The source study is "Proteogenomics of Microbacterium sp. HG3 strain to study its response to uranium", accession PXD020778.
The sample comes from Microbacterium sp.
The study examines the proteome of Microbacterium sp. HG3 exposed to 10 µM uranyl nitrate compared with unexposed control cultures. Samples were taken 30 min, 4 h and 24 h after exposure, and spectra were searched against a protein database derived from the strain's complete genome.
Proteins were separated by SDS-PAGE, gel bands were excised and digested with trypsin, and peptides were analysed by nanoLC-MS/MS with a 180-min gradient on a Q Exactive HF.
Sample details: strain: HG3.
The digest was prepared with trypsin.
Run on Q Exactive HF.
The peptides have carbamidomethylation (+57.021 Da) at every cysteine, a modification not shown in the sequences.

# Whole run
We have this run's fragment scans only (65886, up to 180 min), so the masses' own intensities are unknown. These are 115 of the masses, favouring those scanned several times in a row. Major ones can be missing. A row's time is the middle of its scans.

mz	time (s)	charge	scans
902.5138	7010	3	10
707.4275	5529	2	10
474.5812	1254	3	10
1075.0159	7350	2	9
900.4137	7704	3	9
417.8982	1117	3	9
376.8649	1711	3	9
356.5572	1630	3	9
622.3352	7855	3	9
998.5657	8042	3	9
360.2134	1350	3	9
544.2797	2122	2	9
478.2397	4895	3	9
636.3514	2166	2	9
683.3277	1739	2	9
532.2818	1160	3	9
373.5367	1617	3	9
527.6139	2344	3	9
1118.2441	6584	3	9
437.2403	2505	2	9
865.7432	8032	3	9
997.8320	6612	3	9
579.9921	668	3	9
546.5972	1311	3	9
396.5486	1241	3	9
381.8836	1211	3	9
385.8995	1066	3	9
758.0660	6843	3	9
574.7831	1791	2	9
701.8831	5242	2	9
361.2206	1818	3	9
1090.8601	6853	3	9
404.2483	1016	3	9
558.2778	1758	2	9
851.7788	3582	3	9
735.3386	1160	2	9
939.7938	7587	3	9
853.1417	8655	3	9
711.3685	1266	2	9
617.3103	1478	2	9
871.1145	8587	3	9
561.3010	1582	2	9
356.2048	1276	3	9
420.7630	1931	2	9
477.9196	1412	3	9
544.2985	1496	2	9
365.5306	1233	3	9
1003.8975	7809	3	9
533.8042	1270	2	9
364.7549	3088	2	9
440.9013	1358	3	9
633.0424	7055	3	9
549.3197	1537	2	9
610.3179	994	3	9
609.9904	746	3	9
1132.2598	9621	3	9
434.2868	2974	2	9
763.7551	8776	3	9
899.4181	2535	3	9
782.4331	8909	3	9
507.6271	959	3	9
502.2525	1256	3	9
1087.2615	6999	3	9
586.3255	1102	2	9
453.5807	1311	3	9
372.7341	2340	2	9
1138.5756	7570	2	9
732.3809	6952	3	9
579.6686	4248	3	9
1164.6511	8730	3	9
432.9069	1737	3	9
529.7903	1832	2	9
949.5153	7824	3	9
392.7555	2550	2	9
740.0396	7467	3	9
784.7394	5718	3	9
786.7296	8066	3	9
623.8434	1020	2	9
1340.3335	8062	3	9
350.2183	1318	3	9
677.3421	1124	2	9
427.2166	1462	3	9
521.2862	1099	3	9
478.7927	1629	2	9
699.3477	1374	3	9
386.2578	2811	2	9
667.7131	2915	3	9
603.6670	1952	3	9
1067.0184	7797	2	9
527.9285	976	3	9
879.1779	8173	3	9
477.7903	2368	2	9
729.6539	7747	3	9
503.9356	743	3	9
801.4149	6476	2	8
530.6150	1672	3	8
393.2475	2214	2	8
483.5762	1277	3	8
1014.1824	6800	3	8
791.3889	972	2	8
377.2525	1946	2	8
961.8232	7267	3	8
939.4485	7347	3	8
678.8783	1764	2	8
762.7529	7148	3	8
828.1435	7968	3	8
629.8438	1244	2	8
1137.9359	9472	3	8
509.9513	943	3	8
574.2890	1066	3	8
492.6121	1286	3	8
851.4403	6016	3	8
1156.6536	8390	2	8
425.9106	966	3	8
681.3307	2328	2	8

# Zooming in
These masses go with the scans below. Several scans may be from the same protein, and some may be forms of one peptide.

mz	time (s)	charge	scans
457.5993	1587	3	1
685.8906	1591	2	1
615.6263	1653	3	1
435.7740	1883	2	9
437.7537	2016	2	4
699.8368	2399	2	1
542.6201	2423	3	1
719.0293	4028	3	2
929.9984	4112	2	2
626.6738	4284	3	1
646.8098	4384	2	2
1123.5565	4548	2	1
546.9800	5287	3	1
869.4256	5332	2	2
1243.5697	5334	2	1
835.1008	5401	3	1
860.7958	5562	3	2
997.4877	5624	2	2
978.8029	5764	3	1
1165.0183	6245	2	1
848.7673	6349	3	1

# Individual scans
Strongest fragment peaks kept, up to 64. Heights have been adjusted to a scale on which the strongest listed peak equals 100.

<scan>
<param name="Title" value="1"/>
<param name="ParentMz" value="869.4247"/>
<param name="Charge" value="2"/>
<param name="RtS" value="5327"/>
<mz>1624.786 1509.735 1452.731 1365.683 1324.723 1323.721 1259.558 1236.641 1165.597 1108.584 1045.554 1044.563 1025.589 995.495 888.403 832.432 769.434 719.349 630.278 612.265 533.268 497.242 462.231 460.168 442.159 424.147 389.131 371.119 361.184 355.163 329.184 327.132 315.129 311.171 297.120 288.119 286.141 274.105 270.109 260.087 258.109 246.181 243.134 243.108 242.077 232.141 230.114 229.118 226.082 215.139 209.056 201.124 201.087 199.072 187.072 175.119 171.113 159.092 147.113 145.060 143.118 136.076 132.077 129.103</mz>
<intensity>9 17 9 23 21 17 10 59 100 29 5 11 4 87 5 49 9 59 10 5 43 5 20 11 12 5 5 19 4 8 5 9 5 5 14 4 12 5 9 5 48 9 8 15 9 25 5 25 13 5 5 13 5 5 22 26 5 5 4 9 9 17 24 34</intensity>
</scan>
Ions assigned: [(175.12, "y1 +R"), (232.14, "y2 +G"), (361.18, "y3 +E"), (462.23, "y4 +T"), (533.27, "y5 +A"), (719.35, "y6 +W"), (832.43, "y7 +L"), (995.50, "y8 +Y"), (1108.58, "y9 +L"), (1165.60, "y10 +G"), (1236.64, "y11 +A"), (1365.68, "y12 +E"), (1509.74, "y14 +GS"), (229.12, "b2 +ID"), (286.14, "b3 +G"), (630.28, "b7"), (355.16, "b4-H2O"), (612.27, "b7-H2O"), (888.40, "b9-H2O"), (201.12, "a2"), (143.12, "internal GL-CO"), (145.06, "internal GS"), (171.11, "internal GL"), (187.07, "internal EG"), (201.09, "internal EA"), (242.08, "internal DGS-H2O"), (258.11, "internal EAG"), (260.09, "internal DGS"), (270.11, "internal SEA-H2O"), (274.11, "internal GSE"), (288.12, "internal SEA"), (389.13, "internal DGSE"), (136.08, "Imm-Y"), (159.09, "Imm-W")]
Top candidate: IDGSEAGLYLWATEGR 99%

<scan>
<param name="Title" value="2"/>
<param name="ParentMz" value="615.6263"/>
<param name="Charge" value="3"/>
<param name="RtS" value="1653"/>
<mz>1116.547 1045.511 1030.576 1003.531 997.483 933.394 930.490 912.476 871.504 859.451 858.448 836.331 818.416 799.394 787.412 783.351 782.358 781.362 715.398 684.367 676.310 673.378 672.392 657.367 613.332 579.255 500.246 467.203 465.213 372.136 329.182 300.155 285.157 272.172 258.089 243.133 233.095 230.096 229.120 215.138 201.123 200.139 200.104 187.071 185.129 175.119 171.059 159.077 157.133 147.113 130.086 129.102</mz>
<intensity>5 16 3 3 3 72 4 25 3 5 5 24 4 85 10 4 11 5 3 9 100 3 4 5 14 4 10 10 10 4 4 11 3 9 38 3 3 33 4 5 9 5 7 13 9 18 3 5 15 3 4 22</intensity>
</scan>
Ions assigned: [(147.11, "y1 +K"), (465.21, "y4 +CGT"), (579.26, "y5 +N"), (676.31, "y6 +P"), (836.33, "y7 +C"), (933.39, "y8 +P"), (467.20, "y8++"), (200.14, "b2 +KA"), (329.18, "b3 +E"), (500.25, "b5 +NG"), (613.33, "b6 +L"), (684.37, "b7 +A"), (799.39, "b8 +D"), (912.48, "b9 +I"), (129.10, "y1-H2O"), (130.09, "y1-NH3"), (157.13, "internal LA-CO"), (159.08, "internal GT"), (185.13, "internal LA"), (187.07, "internal AD"), (201.12, "internal DI-CO"), (229.12, "internal DI"), (230.10, "internal PC-CO"), (258.09, "internal PC"), (285.16, "internal NGL"), (300.16, "internal LAD"), (372.14, "internal CPN")]
Top candidate: KAENGLADIPCPNCGTK 99%
From: Glycine--tRNA ligase (NMQ05_16380, A0ACD4B4R8, Microbacterium maritypicum)

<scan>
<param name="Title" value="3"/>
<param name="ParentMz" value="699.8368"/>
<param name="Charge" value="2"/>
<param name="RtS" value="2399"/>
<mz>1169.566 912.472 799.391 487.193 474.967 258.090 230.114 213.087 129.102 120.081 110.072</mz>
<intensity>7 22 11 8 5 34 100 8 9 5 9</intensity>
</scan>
Relative to scan 2, this peptide measures about 446.20 Da lighter. Shared peaks include scan 2's b8 and b9. Moved by the same mass: that scan's y6 to 230.11 (y2 here), y8 to 487.19 (y4 here).
Ions assigned: [(230.11, "y2 +PN"), (487.19, "y4 +PC"), (799.39, "b8"), (912.47, "b9 +I"), (1169.57, "b11 +PC"), (213.09, "y2-NH3"), (258.09, "internal PC")]
Top candidate: KAENGLADIPCPN 90%
From: Glycine--tRNA ligase (NMQ05_16380, A0ACD4B4R8, Microbacterium maritypicum)

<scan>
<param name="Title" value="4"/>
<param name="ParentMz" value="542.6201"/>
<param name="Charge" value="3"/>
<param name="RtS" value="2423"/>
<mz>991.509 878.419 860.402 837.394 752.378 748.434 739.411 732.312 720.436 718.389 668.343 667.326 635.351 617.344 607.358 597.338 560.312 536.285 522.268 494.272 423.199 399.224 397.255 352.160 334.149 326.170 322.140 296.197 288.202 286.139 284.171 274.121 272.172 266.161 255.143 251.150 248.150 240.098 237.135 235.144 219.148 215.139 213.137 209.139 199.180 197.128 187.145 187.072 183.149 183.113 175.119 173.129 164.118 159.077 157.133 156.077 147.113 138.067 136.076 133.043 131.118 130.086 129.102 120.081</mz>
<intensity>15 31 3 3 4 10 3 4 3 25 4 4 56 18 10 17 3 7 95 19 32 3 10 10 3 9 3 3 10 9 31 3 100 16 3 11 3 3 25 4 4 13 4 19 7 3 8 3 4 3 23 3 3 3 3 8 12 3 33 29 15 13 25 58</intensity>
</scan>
Ions assigned: [(147.11, "y1 +K"), (284.17, "y2 +H"), (397.26, "y3 +L"), (617.34, "y5 +GY"), (718.39, "y6 +T"), (878.42, "y7 +C"), (991.51, "y8 +L"), (237.14, "b2 +HV"), (352.16, "b3 +D"), (423.20, "b4 +A"), (522.27, "b5 +V"), (635.35, "b6 +I"), (748.43, "b7 +L"), (129.10, "y1-H2O"), (130.09, "y1-NH3"), (266.16, "y2-H2O"), (860.40, "y7-H2O"), (334.15, "b3-H2O"), (209.14, "a2"), (494.27, "a5"), (607.36, "a6"), (720.44, "a7"), (159.08, "internal TG"), (187.07, "internal DA"), (251.15, "internal LH"), (274.12, "internal LC"), (286.14, "internal VDA"), (322.14, "internal TGY"), (399.22, "internal DAVI"), (133.04, "Imm-C(cam)"), (136.08, "Imm-Y")]
Top candidate: HVDAVILCTGYLHK 99%

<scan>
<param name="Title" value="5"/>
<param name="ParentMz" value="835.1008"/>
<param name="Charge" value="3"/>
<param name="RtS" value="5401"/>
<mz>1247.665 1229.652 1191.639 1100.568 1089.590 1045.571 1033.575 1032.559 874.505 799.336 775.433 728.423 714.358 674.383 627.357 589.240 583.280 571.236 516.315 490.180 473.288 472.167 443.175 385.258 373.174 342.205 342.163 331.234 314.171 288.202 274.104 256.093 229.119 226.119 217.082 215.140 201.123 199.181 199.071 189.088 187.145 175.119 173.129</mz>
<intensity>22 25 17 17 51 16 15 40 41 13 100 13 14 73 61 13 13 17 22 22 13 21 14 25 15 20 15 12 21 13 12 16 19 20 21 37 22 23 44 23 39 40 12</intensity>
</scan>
Ions assigned: [(331.23, "y3 +ALK"), (516.32, "y5 +GQ"), (674.38, "y7 +GT"), (775.43, "y8 +T"), (874.51, "y9 +V"), (1032.56, "y11 +GT"), (1089.59, "y12 +G"), (1247.67, "y14 +GT"), (217.08, "b2 +DT"), (490.18, "b5 +DGT"), (589.24, "b6 +V"), (1229.65, "y14-H2O"), (199.07, "b2-H2O"), (472.17, "b5-H2O"), (571.24, "b6-H2O"), (799.34, "b8-H2O"), (189.09, "a2"), (173.13, "internal TV-CO"), (201.12, "internal TV"), (229.12, "internal DI"), (256.09, "internal TDG-H2O"), (274.10, "internal TDG"), (342.21, "internal DIL"), (373.17, "internal DGTV")]
Top candidate: DTDGTVDILVAGVGTGGTVTGTGQALK 90%

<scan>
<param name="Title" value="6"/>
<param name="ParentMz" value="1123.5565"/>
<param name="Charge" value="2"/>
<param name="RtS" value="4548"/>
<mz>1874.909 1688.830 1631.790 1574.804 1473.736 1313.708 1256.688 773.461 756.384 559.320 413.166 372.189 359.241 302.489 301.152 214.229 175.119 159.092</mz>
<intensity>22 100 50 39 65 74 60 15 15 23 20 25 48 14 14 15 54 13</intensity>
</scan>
Ions assigned: [(175.12, "y1 +R"), (359.24, "y3 +AI"), (559.32, "y5 +AE"), (1256.69, "y12"), (1313.71, "y13 +G"), (1473.74, "y14 +C"), (1688.83, "y17 +GGT"), (1874.91, "y18 +W"), (301.15, "b3 +VSN"), (372.19, "b4 +A"), (159.09, "Imm-W")]
Top candidate: VSNAWGGTCGPGETVTIAEAIR 60% or VSNAWGSACGPGETVTIAEAIR 30%
From: Penicillin-binding transpeptidase domain-containing protein (PWF71_00160, A0AAJ6ANG7, Microbacterium maritypicum), if the peptide is right

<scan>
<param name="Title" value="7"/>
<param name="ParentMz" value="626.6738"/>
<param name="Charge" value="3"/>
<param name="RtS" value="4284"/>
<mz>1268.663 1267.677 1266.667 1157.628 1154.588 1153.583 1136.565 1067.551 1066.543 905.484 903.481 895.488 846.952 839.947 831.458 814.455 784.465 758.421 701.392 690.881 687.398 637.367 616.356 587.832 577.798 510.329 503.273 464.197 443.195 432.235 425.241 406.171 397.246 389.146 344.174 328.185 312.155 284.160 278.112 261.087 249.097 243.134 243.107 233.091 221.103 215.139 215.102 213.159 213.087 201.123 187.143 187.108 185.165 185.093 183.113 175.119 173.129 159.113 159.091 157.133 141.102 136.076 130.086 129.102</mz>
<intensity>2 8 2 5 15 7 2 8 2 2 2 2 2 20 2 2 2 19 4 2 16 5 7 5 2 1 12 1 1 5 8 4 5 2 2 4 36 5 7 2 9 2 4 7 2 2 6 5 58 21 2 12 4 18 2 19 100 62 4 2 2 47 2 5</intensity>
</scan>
Ions assigned: none made
Top candidate: no confident match

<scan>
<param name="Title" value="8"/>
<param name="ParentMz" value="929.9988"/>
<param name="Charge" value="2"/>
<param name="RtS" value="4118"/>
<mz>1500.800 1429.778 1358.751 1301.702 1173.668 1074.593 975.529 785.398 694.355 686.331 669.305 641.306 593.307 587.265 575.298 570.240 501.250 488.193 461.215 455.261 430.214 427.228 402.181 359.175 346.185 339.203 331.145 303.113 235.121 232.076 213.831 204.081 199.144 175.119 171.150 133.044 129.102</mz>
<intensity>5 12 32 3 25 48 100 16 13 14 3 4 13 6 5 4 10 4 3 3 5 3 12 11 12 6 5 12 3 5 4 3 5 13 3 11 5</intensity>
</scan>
Ions assigned: [(175.12, "y1 +R"), (593.31, "y5"), (694.36, "y6 +T"), (975.53, "y9 +PAI"), (1074.59, "y10 +V"), (1173.67, "y11 +V"), (1301.70, "y12 +Q"), (1358.75, "y13 +G"), (1429.78, "y14 +A"), (1500.80, "y15 +A"), (199.14, "b2 +VV"), (359.18, "b3 +C"), (430.21, "b4 +A"), (501.25, "b5 +A"), (686.33, "b7 +GQ"), (785.40, "b8 +V"), (575.30, "y5-H2O"), (669.31, "b7-NH3"), (171.15, "a2"), (204.08, "internal CA-CO"), (232.08, "internal CA"), (303.11, "internal CAA"), (331.15, "internal VCA"), (402.18, "internal VCAA"), (133.04, "Imm-C(cam)")]
Top candidate: VVCAAGQVVPAITPSFSR 99%

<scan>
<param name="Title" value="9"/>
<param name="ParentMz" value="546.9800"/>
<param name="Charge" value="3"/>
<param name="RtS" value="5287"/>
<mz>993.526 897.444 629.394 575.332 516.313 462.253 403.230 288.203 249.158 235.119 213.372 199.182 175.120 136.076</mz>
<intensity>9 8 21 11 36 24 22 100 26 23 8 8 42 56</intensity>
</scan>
Ions assigned: [(175.12, "y1 +R"), (288.20, "y2 +L"), (403.23, "y3 +D"), (516.31, "y4 +L"), (629.39, "y5 +I"), (897.44, "b8"), (249.16, "a2"), (235.12, "internal PH"), (136.08, "Imm-Y")]
Top candidate: YLPHEAVSLILDLR 90%

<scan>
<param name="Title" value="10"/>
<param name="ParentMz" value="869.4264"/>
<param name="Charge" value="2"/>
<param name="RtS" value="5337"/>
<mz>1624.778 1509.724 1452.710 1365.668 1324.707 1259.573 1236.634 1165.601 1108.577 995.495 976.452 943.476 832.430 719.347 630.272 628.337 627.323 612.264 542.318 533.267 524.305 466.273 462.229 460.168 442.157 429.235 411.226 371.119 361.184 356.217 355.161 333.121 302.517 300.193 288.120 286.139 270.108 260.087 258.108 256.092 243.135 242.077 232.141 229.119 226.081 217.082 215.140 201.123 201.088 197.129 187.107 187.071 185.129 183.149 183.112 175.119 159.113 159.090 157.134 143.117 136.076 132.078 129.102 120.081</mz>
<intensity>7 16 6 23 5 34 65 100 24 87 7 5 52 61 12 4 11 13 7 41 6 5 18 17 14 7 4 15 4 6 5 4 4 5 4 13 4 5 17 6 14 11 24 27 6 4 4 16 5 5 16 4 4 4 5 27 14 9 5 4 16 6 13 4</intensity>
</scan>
The same precursor as scan 1 and at about the same time. The peaks in common include that scan's y6, y7, y8, y9, y10, y11, y12 and y14.
Ions assigned: [(175.12, "y1 +R"), (232.14, "y2 +G"), (361.18, "y3 +E"), (462.23, "y4 +T"), (533.27, "y5 +A"), (719.35, "y6 +W"), (832.43, "y7 +L"), (995.50, "y8 +Y"), (1108.58, "y9 +L"), (1165.60, "y10 +G"), (1236.63, "y11 +A"), (1365.67, "y12 +E"), (1452.71, "y13 +S"), (1509.72, "y14 +G"), (229.12, "b2 +ID"), (286.14, "b3 +G"), (630.27, "b7"), (355.16, "b4-H2O"), (612.26, "b7-H2O"), (201.12, "a2"), (187.07, "internal EG"), (201.09, "internal EA"), (217.08, "internal SE"), (242.08, "internal DGS-H2O"), (258.11, "internal EAG"), (260.09, "internal DGS"), (270.11, "internal SEA-H2O"), (288.12, "internal SEA"), (136.08, "Imm-Y"), (159.09, "Imm-W")]
Top candidate: IDGSEAGLYLWATEGR 99%

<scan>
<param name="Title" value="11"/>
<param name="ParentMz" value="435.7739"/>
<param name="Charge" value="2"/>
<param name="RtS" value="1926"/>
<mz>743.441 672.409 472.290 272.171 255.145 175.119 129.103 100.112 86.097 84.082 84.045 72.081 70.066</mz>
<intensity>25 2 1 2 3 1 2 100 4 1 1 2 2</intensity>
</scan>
Ions assigned: [(175.12, "y1 +R"), (70.07, "Imm-P"), (72.08, "Imm-V"), (86.10, "Imm-L/I")]
Top candidate: SIVLPVSR 60%
From: ABC transporter permease (RSA3_14700, A0A147F4F5, Microbacterium testaceum), if the peptide is right

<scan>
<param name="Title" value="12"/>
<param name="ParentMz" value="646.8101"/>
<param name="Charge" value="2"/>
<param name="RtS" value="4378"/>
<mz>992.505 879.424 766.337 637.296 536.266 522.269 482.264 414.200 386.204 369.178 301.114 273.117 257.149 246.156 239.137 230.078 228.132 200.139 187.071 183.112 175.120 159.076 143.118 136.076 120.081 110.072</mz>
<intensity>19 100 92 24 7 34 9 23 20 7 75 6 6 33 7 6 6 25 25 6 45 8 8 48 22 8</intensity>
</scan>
Ions assigned: [(175.12, "y1 +R"), (246.16, "y2 +A"), (522.27, "y4 +FE"), (637.30, "y5 +D"), (766.34, "y6 +E"), (879.42, "y7 +I"), (992.51, "y8 +L"), (187.07, "b2 +AD"), (301.11, "b3 +N"), (414.20, "b4 +L"), (159.08, "a2"), (273.12, "a3"), (386.20, "a4"), (200.14, "internal NL-CO"), (228.13, "internal NL"), (230.08, "internal DN"), (120.08, "Imm-F")]
Top candidate: ADNLIEDFEAR 99%
From: Glycine--tRNA ligase (NMQ05_16380, A0ACD4B4R8, Microbacterium maritypicum)

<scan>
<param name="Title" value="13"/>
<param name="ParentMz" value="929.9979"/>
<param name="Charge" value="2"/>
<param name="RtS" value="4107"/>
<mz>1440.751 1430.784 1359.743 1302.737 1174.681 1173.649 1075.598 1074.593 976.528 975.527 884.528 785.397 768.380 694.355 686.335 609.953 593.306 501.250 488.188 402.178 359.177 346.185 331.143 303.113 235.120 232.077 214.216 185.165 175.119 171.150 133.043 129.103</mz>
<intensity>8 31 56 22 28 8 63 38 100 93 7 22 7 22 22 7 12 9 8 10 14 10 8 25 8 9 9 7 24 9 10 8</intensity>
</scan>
The same precursor as scan 8 and at about the same time. Shared peaks include that scan's b7, b8, y1, y5, y6, y9, y10 and y11.
Ions assigned: [(175.12, "y1 +R"), (593.31, "y5"), (694.36, "y6 +T"), (975.53, "y9 +PAI"), (1074.59, "y10 +V"), (1173.65, "y11 +V"), (359.18, "b3 +VVC"), (501.25, "b5 +AA"), (686.34, "b7 +GQ"), (785.40, "b8 +V"), (768.38, "b8-NH3"), (171.15, "a2"), (303.11, "internal CAA"), (331.14, "internal VCA"), (402.18, "internal VCAA"), (133.04, "Imm-C(cam)"), (976.53, "y9 13C")]
Top candidate: VVCAAGQVVPAITPSFSR 90%

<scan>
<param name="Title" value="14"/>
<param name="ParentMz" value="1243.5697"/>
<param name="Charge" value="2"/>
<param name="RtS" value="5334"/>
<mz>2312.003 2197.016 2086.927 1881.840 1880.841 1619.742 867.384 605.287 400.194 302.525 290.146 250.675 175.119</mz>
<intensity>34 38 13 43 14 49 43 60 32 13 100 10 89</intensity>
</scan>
Ions assigned: [(175.12, "y1 +R"), (290.15, "y2 +D"), (605.29, "y5 +SLD"), (867.38, "y7 +FD"), (400.19, "b3 +RQD"), (1880.84, "b16"), (2312.00, "y20-NH3"), (1881.84, "b16 13C")]
Top candidate: RQDEIGTPFCVTVDFDSLDDR selected as M+1 70% or RQ[+0.9840]DEIGTPFCVTVDFDSLDDR 20%
From: Glycine--tRNA ligase (NMQ05_16380, A0ACD4B4R8, Microbacterium maritypicum)

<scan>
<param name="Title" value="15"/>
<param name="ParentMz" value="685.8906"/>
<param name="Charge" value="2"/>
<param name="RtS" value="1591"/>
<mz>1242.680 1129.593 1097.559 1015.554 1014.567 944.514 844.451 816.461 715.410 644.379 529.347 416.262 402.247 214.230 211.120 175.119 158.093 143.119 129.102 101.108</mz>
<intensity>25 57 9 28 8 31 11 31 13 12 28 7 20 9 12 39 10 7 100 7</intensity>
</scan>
Ions assigned: [(175.12, "y1 +R"), (416.26, "y3 +LQ"), (529.35, "y4 +L"), (644.38, "y5 +D"), (715.41, "y6 +A"), (816.46, "y7 +T"), (944.51, "y8 +Q"), (1015.55, "y9 +A"), (1129.59, "y10 +N"), (1242.68, "y11 +L"), (158.09, "y1-NH3"), (101.11, "a1")]
Top candidate: KLNAQTADLLQR 99%

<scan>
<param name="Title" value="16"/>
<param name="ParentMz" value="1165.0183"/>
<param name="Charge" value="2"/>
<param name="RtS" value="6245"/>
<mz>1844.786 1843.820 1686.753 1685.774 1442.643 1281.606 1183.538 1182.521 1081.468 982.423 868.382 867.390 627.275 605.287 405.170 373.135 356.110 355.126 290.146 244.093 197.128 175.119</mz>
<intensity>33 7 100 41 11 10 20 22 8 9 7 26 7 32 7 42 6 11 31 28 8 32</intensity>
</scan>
Ions assigned: [(175.12, "y1 +R"), (290.15, "y2 +D"), (405.17, "y3 +D"), (605.29, "y5 +SL"), (867.39, "y7 +FD"), (982.42, "y8 +D"), (1081.47, "y9 +V"), (1182.52, "y10 +T"), (1281.61, "y11 +V"), (1685.77, "y14 +PFC"), (1843.82, "y16 +GT"), (244.09, "b2 +QD"), (373.14, "b3 +E"), (355.13, "b3-H2O"), (356.11, "b3-NH3")]
Top candidate: QDEIGTPFCVTVDFDSLDDR 99%
From: Glycine--tRNA ligase (NMQ05_16380, A0ACD4B4R8, Microbacterium maritypicum)

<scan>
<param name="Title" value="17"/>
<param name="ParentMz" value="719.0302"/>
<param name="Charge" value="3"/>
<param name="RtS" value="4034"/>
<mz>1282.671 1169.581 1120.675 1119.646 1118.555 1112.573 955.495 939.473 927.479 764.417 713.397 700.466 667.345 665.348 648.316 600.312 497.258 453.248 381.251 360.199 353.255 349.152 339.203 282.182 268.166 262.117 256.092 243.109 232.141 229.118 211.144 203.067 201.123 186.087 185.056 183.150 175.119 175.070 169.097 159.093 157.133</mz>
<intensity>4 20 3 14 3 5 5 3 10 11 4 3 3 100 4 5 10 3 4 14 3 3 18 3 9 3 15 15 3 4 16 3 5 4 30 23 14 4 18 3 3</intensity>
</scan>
Ions assigned: none made
Top candidate: no reliable match

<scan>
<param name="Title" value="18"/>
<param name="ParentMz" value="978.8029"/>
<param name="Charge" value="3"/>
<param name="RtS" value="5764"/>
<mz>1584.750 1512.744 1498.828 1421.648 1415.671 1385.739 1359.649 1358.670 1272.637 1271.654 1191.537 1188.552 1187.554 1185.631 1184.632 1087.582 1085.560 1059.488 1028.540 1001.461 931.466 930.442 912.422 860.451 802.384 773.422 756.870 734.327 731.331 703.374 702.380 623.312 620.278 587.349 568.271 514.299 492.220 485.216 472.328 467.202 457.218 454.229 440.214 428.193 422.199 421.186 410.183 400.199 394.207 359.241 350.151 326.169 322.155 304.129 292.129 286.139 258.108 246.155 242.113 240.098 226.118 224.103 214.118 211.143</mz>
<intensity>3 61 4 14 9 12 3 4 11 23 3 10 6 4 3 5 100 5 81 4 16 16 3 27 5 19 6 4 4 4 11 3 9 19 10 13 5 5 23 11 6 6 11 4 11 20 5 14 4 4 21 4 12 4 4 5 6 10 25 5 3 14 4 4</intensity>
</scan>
Ions assigned: [(246.16, "y2 +AR"), (359.24, "y3 +L"), (472.33, "y4 +L"), (587.35, "y5 +D"), (702.38, "y6 +D"), (773.42, "y7 +A"), (860.45, "y8 +S"), (931.47, "y9 +A"), (1028.54, "y10 +P"), (1085.56, "y11 +G"), (1271.65, "y12 +W"), (1358.67, "y13 +S"), (1415.67, "y14 +G"), (1512.74, "y15 +P"), (756.87, "y15++"), (350.15, "b2 +YW"), (421.19, "b3 +A"), (492.22, "b4 +A"), (620.28, "b5 +Q"), (734.33, "b7 +GG"), (930.44, "b9 +PV"), (1059.49, "b10 +E"), (1187.55, "b11 +Q"), (1421.65, "b13 +YA"), (912.42, "b9-H2O"), (322.16, "a2"), (224.10, "internal PGS-H2O"), (226.12, "internal APG"), (240.10, "internal EQ-H2O"), (242.11, "internal PGS"), (258.11, "internal EQ"), (292.13, "internal QY"), (326.17, "internal PVE"), (428.19, "internal PGSW"), (454.23, "internal PVEQ"), (457.22, "internal WAAQ"), (485.22, "internal PGSWG"), (1188.55, "b11 13C")]
Top candidate: YWAAQGGPVEQYAPGSWGPASADDLLAR selected as M+1 90%

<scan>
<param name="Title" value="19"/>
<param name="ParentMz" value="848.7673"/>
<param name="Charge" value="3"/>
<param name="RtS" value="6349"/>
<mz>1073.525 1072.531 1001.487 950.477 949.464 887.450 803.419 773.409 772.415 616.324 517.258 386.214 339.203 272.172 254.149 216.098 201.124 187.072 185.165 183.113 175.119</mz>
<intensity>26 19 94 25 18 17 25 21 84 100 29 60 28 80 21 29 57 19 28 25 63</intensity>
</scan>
Ions assigned: [(175.12, "y1 +R"), (272.17, "y2 +P"), (386.21, "y3 +N"), (517.26, "y4 +M"), (616.32, "y5 +V"), (772.42, "y7 +GV"), (887.45, "y8 +D"), (1001.49, "y9 +N"), (1072.53, "y10 +A"), (201.12, "b2 +VT"), (183.11, "b2-H2O"), (254.15, "b3-H2O"), (216.10, "internal SAG"), (339.20, "internal PLQ")]
Top candidate: VTATPLQMAMVSAGLANDGVVMNPR selected as M+1 90%
From: Penicillin-binding transpeptidase domain-containing protein (PWF71_00160, A0AAJ6ANG7, Microbacterium maritypicum)

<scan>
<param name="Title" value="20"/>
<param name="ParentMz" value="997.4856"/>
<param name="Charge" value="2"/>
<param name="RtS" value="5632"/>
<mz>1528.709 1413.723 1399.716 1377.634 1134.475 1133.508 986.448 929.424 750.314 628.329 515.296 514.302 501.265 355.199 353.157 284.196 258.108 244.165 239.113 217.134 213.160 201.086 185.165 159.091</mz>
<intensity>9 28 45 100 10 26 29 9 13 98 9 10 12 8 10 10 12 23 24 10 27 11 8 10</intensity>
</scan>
Ions assigned: [(244.17, "y2 +PK"), (628.33, "y6"), (929.42, "y9 +GED"), (986.45, "y10 +G"), (1133.51, "y11 +F"), (1377.63, "y13 +PF"), (213.16, "b2 +VL"), (284.20, "b3 +A"), (355.20, "y3-H2O"), (185.17, "a2"), (201.09, "internal AE"), (258.11, "internal AEG")]
Top candidate: VLAEGFPFFGGEDPSAEPK 90%

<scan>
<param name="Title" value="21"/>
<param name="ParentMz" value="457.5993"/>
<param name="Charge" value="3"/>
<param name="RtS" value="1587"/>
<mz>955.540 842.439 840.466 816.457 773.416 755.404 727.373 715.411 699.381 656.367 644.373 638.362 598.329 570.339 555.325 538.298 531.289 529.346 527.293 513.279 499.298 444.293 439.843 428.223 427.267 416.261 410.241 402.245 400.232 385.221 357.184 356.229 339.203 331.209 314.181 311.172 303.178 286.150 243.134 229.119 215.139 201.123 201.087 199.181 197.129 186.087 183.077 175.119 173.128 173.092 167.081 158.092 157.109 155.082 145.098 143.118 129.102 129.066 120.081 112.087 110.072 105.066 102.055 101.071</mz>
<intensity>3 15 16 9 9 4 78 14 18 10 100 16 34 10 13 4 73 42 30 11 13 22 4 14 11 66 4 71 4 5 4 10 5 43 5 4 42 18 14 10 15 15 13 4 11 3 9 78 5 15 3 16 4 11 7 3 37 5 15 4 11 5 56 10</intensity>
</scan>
Same neutral mass as scan 15, in a different charge state and at about the same time. Recurring here: scan 15's y1, y3, y4, y5, y6 and y7.
Ions assigned: [(175.12, "y1 +R"), (303.18, "y2 +Q"), (416.26, "y3 +L"), (529.35, "y4 +L"), (644.37, "y5 +D"), (715.41, "y6 +A"), (816.46, "y7 +T"), (356.23, "b3 +KLN"), (427.27, "b4 +A"), (555.33, "b5 +Q"), (656.37, "b6 +T"), (842.44, "b8 +AD"), (157.11, "y1-H2O"), (158.09, "y1-NH3"), (286.15, "y2-NH3"), (314.18, "y5-NH3++"), (339.20, "b3-NH3"), (410.24, "b4-NH3"), (538.30, "b5-NH3"), (638.36, "b6-H2O"), (101.07, "Imm-Q"), (112.09, "Imm-R-NH3")]
Top candidate: KLNAQTADLLQR 90%
Further peaks fit a co-eluting peptide: AREAVAELEAGVR (3+, m/z 457.58): y3 331.21, y4 402.25, b4 428.22, b5 527.29, y5 531.29, b6 598.33, b7 727.37, y7 773.42

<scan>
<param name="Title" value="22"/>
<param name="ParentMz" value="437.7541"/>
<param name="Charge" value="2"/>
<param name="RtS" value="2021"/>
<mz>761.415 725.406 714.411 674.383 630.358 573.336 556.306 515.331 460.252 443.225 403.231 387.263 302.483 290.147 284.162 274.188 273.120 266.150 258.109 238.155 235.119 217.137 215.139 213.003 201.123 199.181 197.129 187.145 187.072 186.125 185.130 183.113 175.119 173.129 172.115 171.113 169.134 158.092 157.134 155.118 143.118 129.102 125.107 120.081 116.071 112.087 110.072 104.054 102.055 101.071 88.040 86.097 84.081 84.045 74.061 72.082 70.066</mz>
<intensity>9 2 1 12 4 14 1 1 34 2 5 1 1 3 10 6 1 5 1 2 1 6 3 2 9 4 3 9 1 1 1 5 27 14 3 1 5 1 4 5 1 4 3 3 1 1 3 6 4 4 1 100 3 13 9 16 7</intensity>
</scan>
Ions assigned: [(175.12, "y1 +R"), (290.15, "y2 +D"), (403.23, "y3 +L"), (460.25, "y4 +G"), (573.34, "y5 +L"), (674.38, "y6 +T"), (761.42, "y7 +S"), (201.12, "b2 +LS"), (158.09, "y1-NH3"), (273.12, "y2-NH3"), (443.23, "y4-NH3"), (556.31, "y5-NH3"), (183.11, "b2-H2O"), (284.16, "b3-H2O"), (173.13, "a2"), (143.12, "internal LG-CO"), (171.11, "internal LG"), (187.15, "internal TL-CO"), (197.13, "internal TL-H2O"), (215.14, "internal TL"), (74.06, "Imm-T"), (86.10, "Imm-L/I"), (88.04, "Imm-D"), (112.09, "Imm-R-NH3")]
Top candidate: LSTLGLDR 99%

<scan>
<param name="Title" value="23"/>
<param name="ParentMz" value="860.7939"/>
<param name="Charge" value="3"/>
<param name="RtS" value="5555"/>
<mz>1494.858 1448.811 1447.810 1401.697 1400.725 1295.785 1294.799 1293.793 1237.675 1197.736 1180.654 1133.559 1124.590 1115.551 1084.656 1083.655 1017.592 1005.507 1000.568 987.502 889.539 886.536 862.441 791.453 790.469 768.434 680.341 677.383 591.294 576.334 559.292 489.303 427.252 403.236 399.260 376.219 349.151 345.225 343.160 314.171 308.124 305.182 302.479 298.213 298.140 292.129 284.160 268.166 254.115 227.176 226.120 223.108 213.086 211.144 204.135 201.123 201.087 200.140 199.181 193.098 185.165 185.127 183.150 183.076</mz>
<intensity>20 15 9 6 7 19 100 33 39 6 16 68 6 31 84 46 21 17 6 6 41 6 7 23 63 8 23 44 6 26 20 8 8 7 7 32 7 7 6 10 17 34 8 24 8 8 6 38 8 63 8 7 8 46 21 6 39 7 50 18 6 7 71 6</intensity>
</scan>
Ions assigned: [(204.14, "y2 +GK"), (305.18, "y3 +T"), (376.22, "y4 +A"), (489.30, "y5 +I"), (576.33, "y6 +S"), (677.38, "y7 +T"), (790.47, "y8 +L"), (889.54, "y9 +V"), (1017.59, "y10 +Q"), (1180.65, "y11 +Y"), (1237.68, "y12 +G"), (1447.81, "y14 +PL"), (201.09, "b2 +EA"), (343.16, "b4 +AA"), (680.34, "b7 +TVH"), (1005.51, "b10 +PDL"), (1133.56, "b11 +Q"), (1400.73, "b14 +PLG"), (1000.57, "y10-NH3"), (183.08, "b2-H2O"), (254.12, "b3-H2O"), (987.50, "b10-H2O"), (1115.55, "b11-H2O"), (268.17, "internal PLG"), (349.15, "internal GYQ"), (559.29, "internal PLGYQ"), (1448.81, "y14 13C")]
Top candidate: EAAATVHPDLQPLGYQVLTSIATGK 99%
From: MarR family transcriptional regulator (F6W70_02245, A0A4Y4BC39, Microbacterium maritypicum)
Further peaks fit a co-eluting peptide: IIAEPLPTGLGTLVAVR (2+, m/z 860.52): b2 227.18, b3 298.21, y3 345.23, b4 427.25, y11 1083.66, y13 1293.79

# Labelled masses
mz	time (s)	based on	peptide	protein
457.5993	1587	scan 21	KLNAQTADLLQR	-
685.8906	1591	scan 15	KLNAQTADLLQR	-
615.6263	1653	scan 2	KAENGLADIPCPNCGTK	Glycine--tRNA ligase (A0ACD4B4R8)
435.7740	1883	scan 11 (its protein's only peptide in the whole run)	SIVLPVSR (uncertain)	ABC transporter permease (A0A147F4F5), if the peptide is right (rests on one peptide)
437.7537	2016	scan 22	LSTLGLDR	-
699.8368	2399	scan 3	KAENGLADIPCPN	Glycine--tRNA ligase (A0ACD4B4R8)
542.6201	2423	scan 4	HVDAVILCTGYLHK	-
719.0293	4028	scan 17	unassigned	-
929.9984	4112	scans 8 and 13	VVCAAGQVVPAITPSFSR	-
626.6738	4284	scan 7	unassigned	-
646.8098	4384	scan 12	ADNLIEDFEAR	Glycine--tRNA ligase (A0ACD4B4R8)
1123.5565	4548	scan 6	VSNAWGGTCGPGETVTIAEAIR (uncertain)	Penicillin-binding transpeptidase domain-containing protein (A0AAJ6ANG7), if the peptide is right
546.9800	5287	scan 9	YLPHEAVSLILDLR	-
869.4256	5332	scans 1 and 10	IDGSEAGLYLWATEGR	-
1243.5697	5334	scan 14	RQDEIGTPFCVTVDFDSLDDR selected as M+1 (uncertain)	Glycine--tRNA ligase (A0ACD4B4R8)
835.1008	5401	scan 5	DTDGTVDILVAGVGTGGTVTGTGQALK	-
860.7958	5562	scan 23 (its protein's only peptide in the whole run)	EAAATVHPDLQPLGYQVLTSIATGK	MarR family transcriptional regulator (A0A4Y4BC39) (rests on one peptide)
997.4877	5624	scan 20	VLAEGFPFFGGEDPSAEPK	-
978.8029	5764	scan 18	YWAAQGGPVEQYAPGSWGPASADDLLAR selected as M+1	-
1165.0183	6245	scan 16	QDEIGTPFCVTVDFDSLDDR	Glycine--tRNA ligase (A0ACD4B4R8)
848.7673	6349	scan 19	VTATPLQMAMVSAGLANDGVVMNPR selected as M+1	Penicillin-binding transpeptidase domain-containing protein (A0AAJ6ANG7)

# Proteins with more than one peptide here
- Scans 2, 3, 12, 14 and 16: 5 peptides of Glycine--tRNA ligase (NMQ05_16380, A0ACD4B4R8, Microbacterium maritypicum). These scans cover residues 101-111, 115-131 and 410-430 of its 461 residues.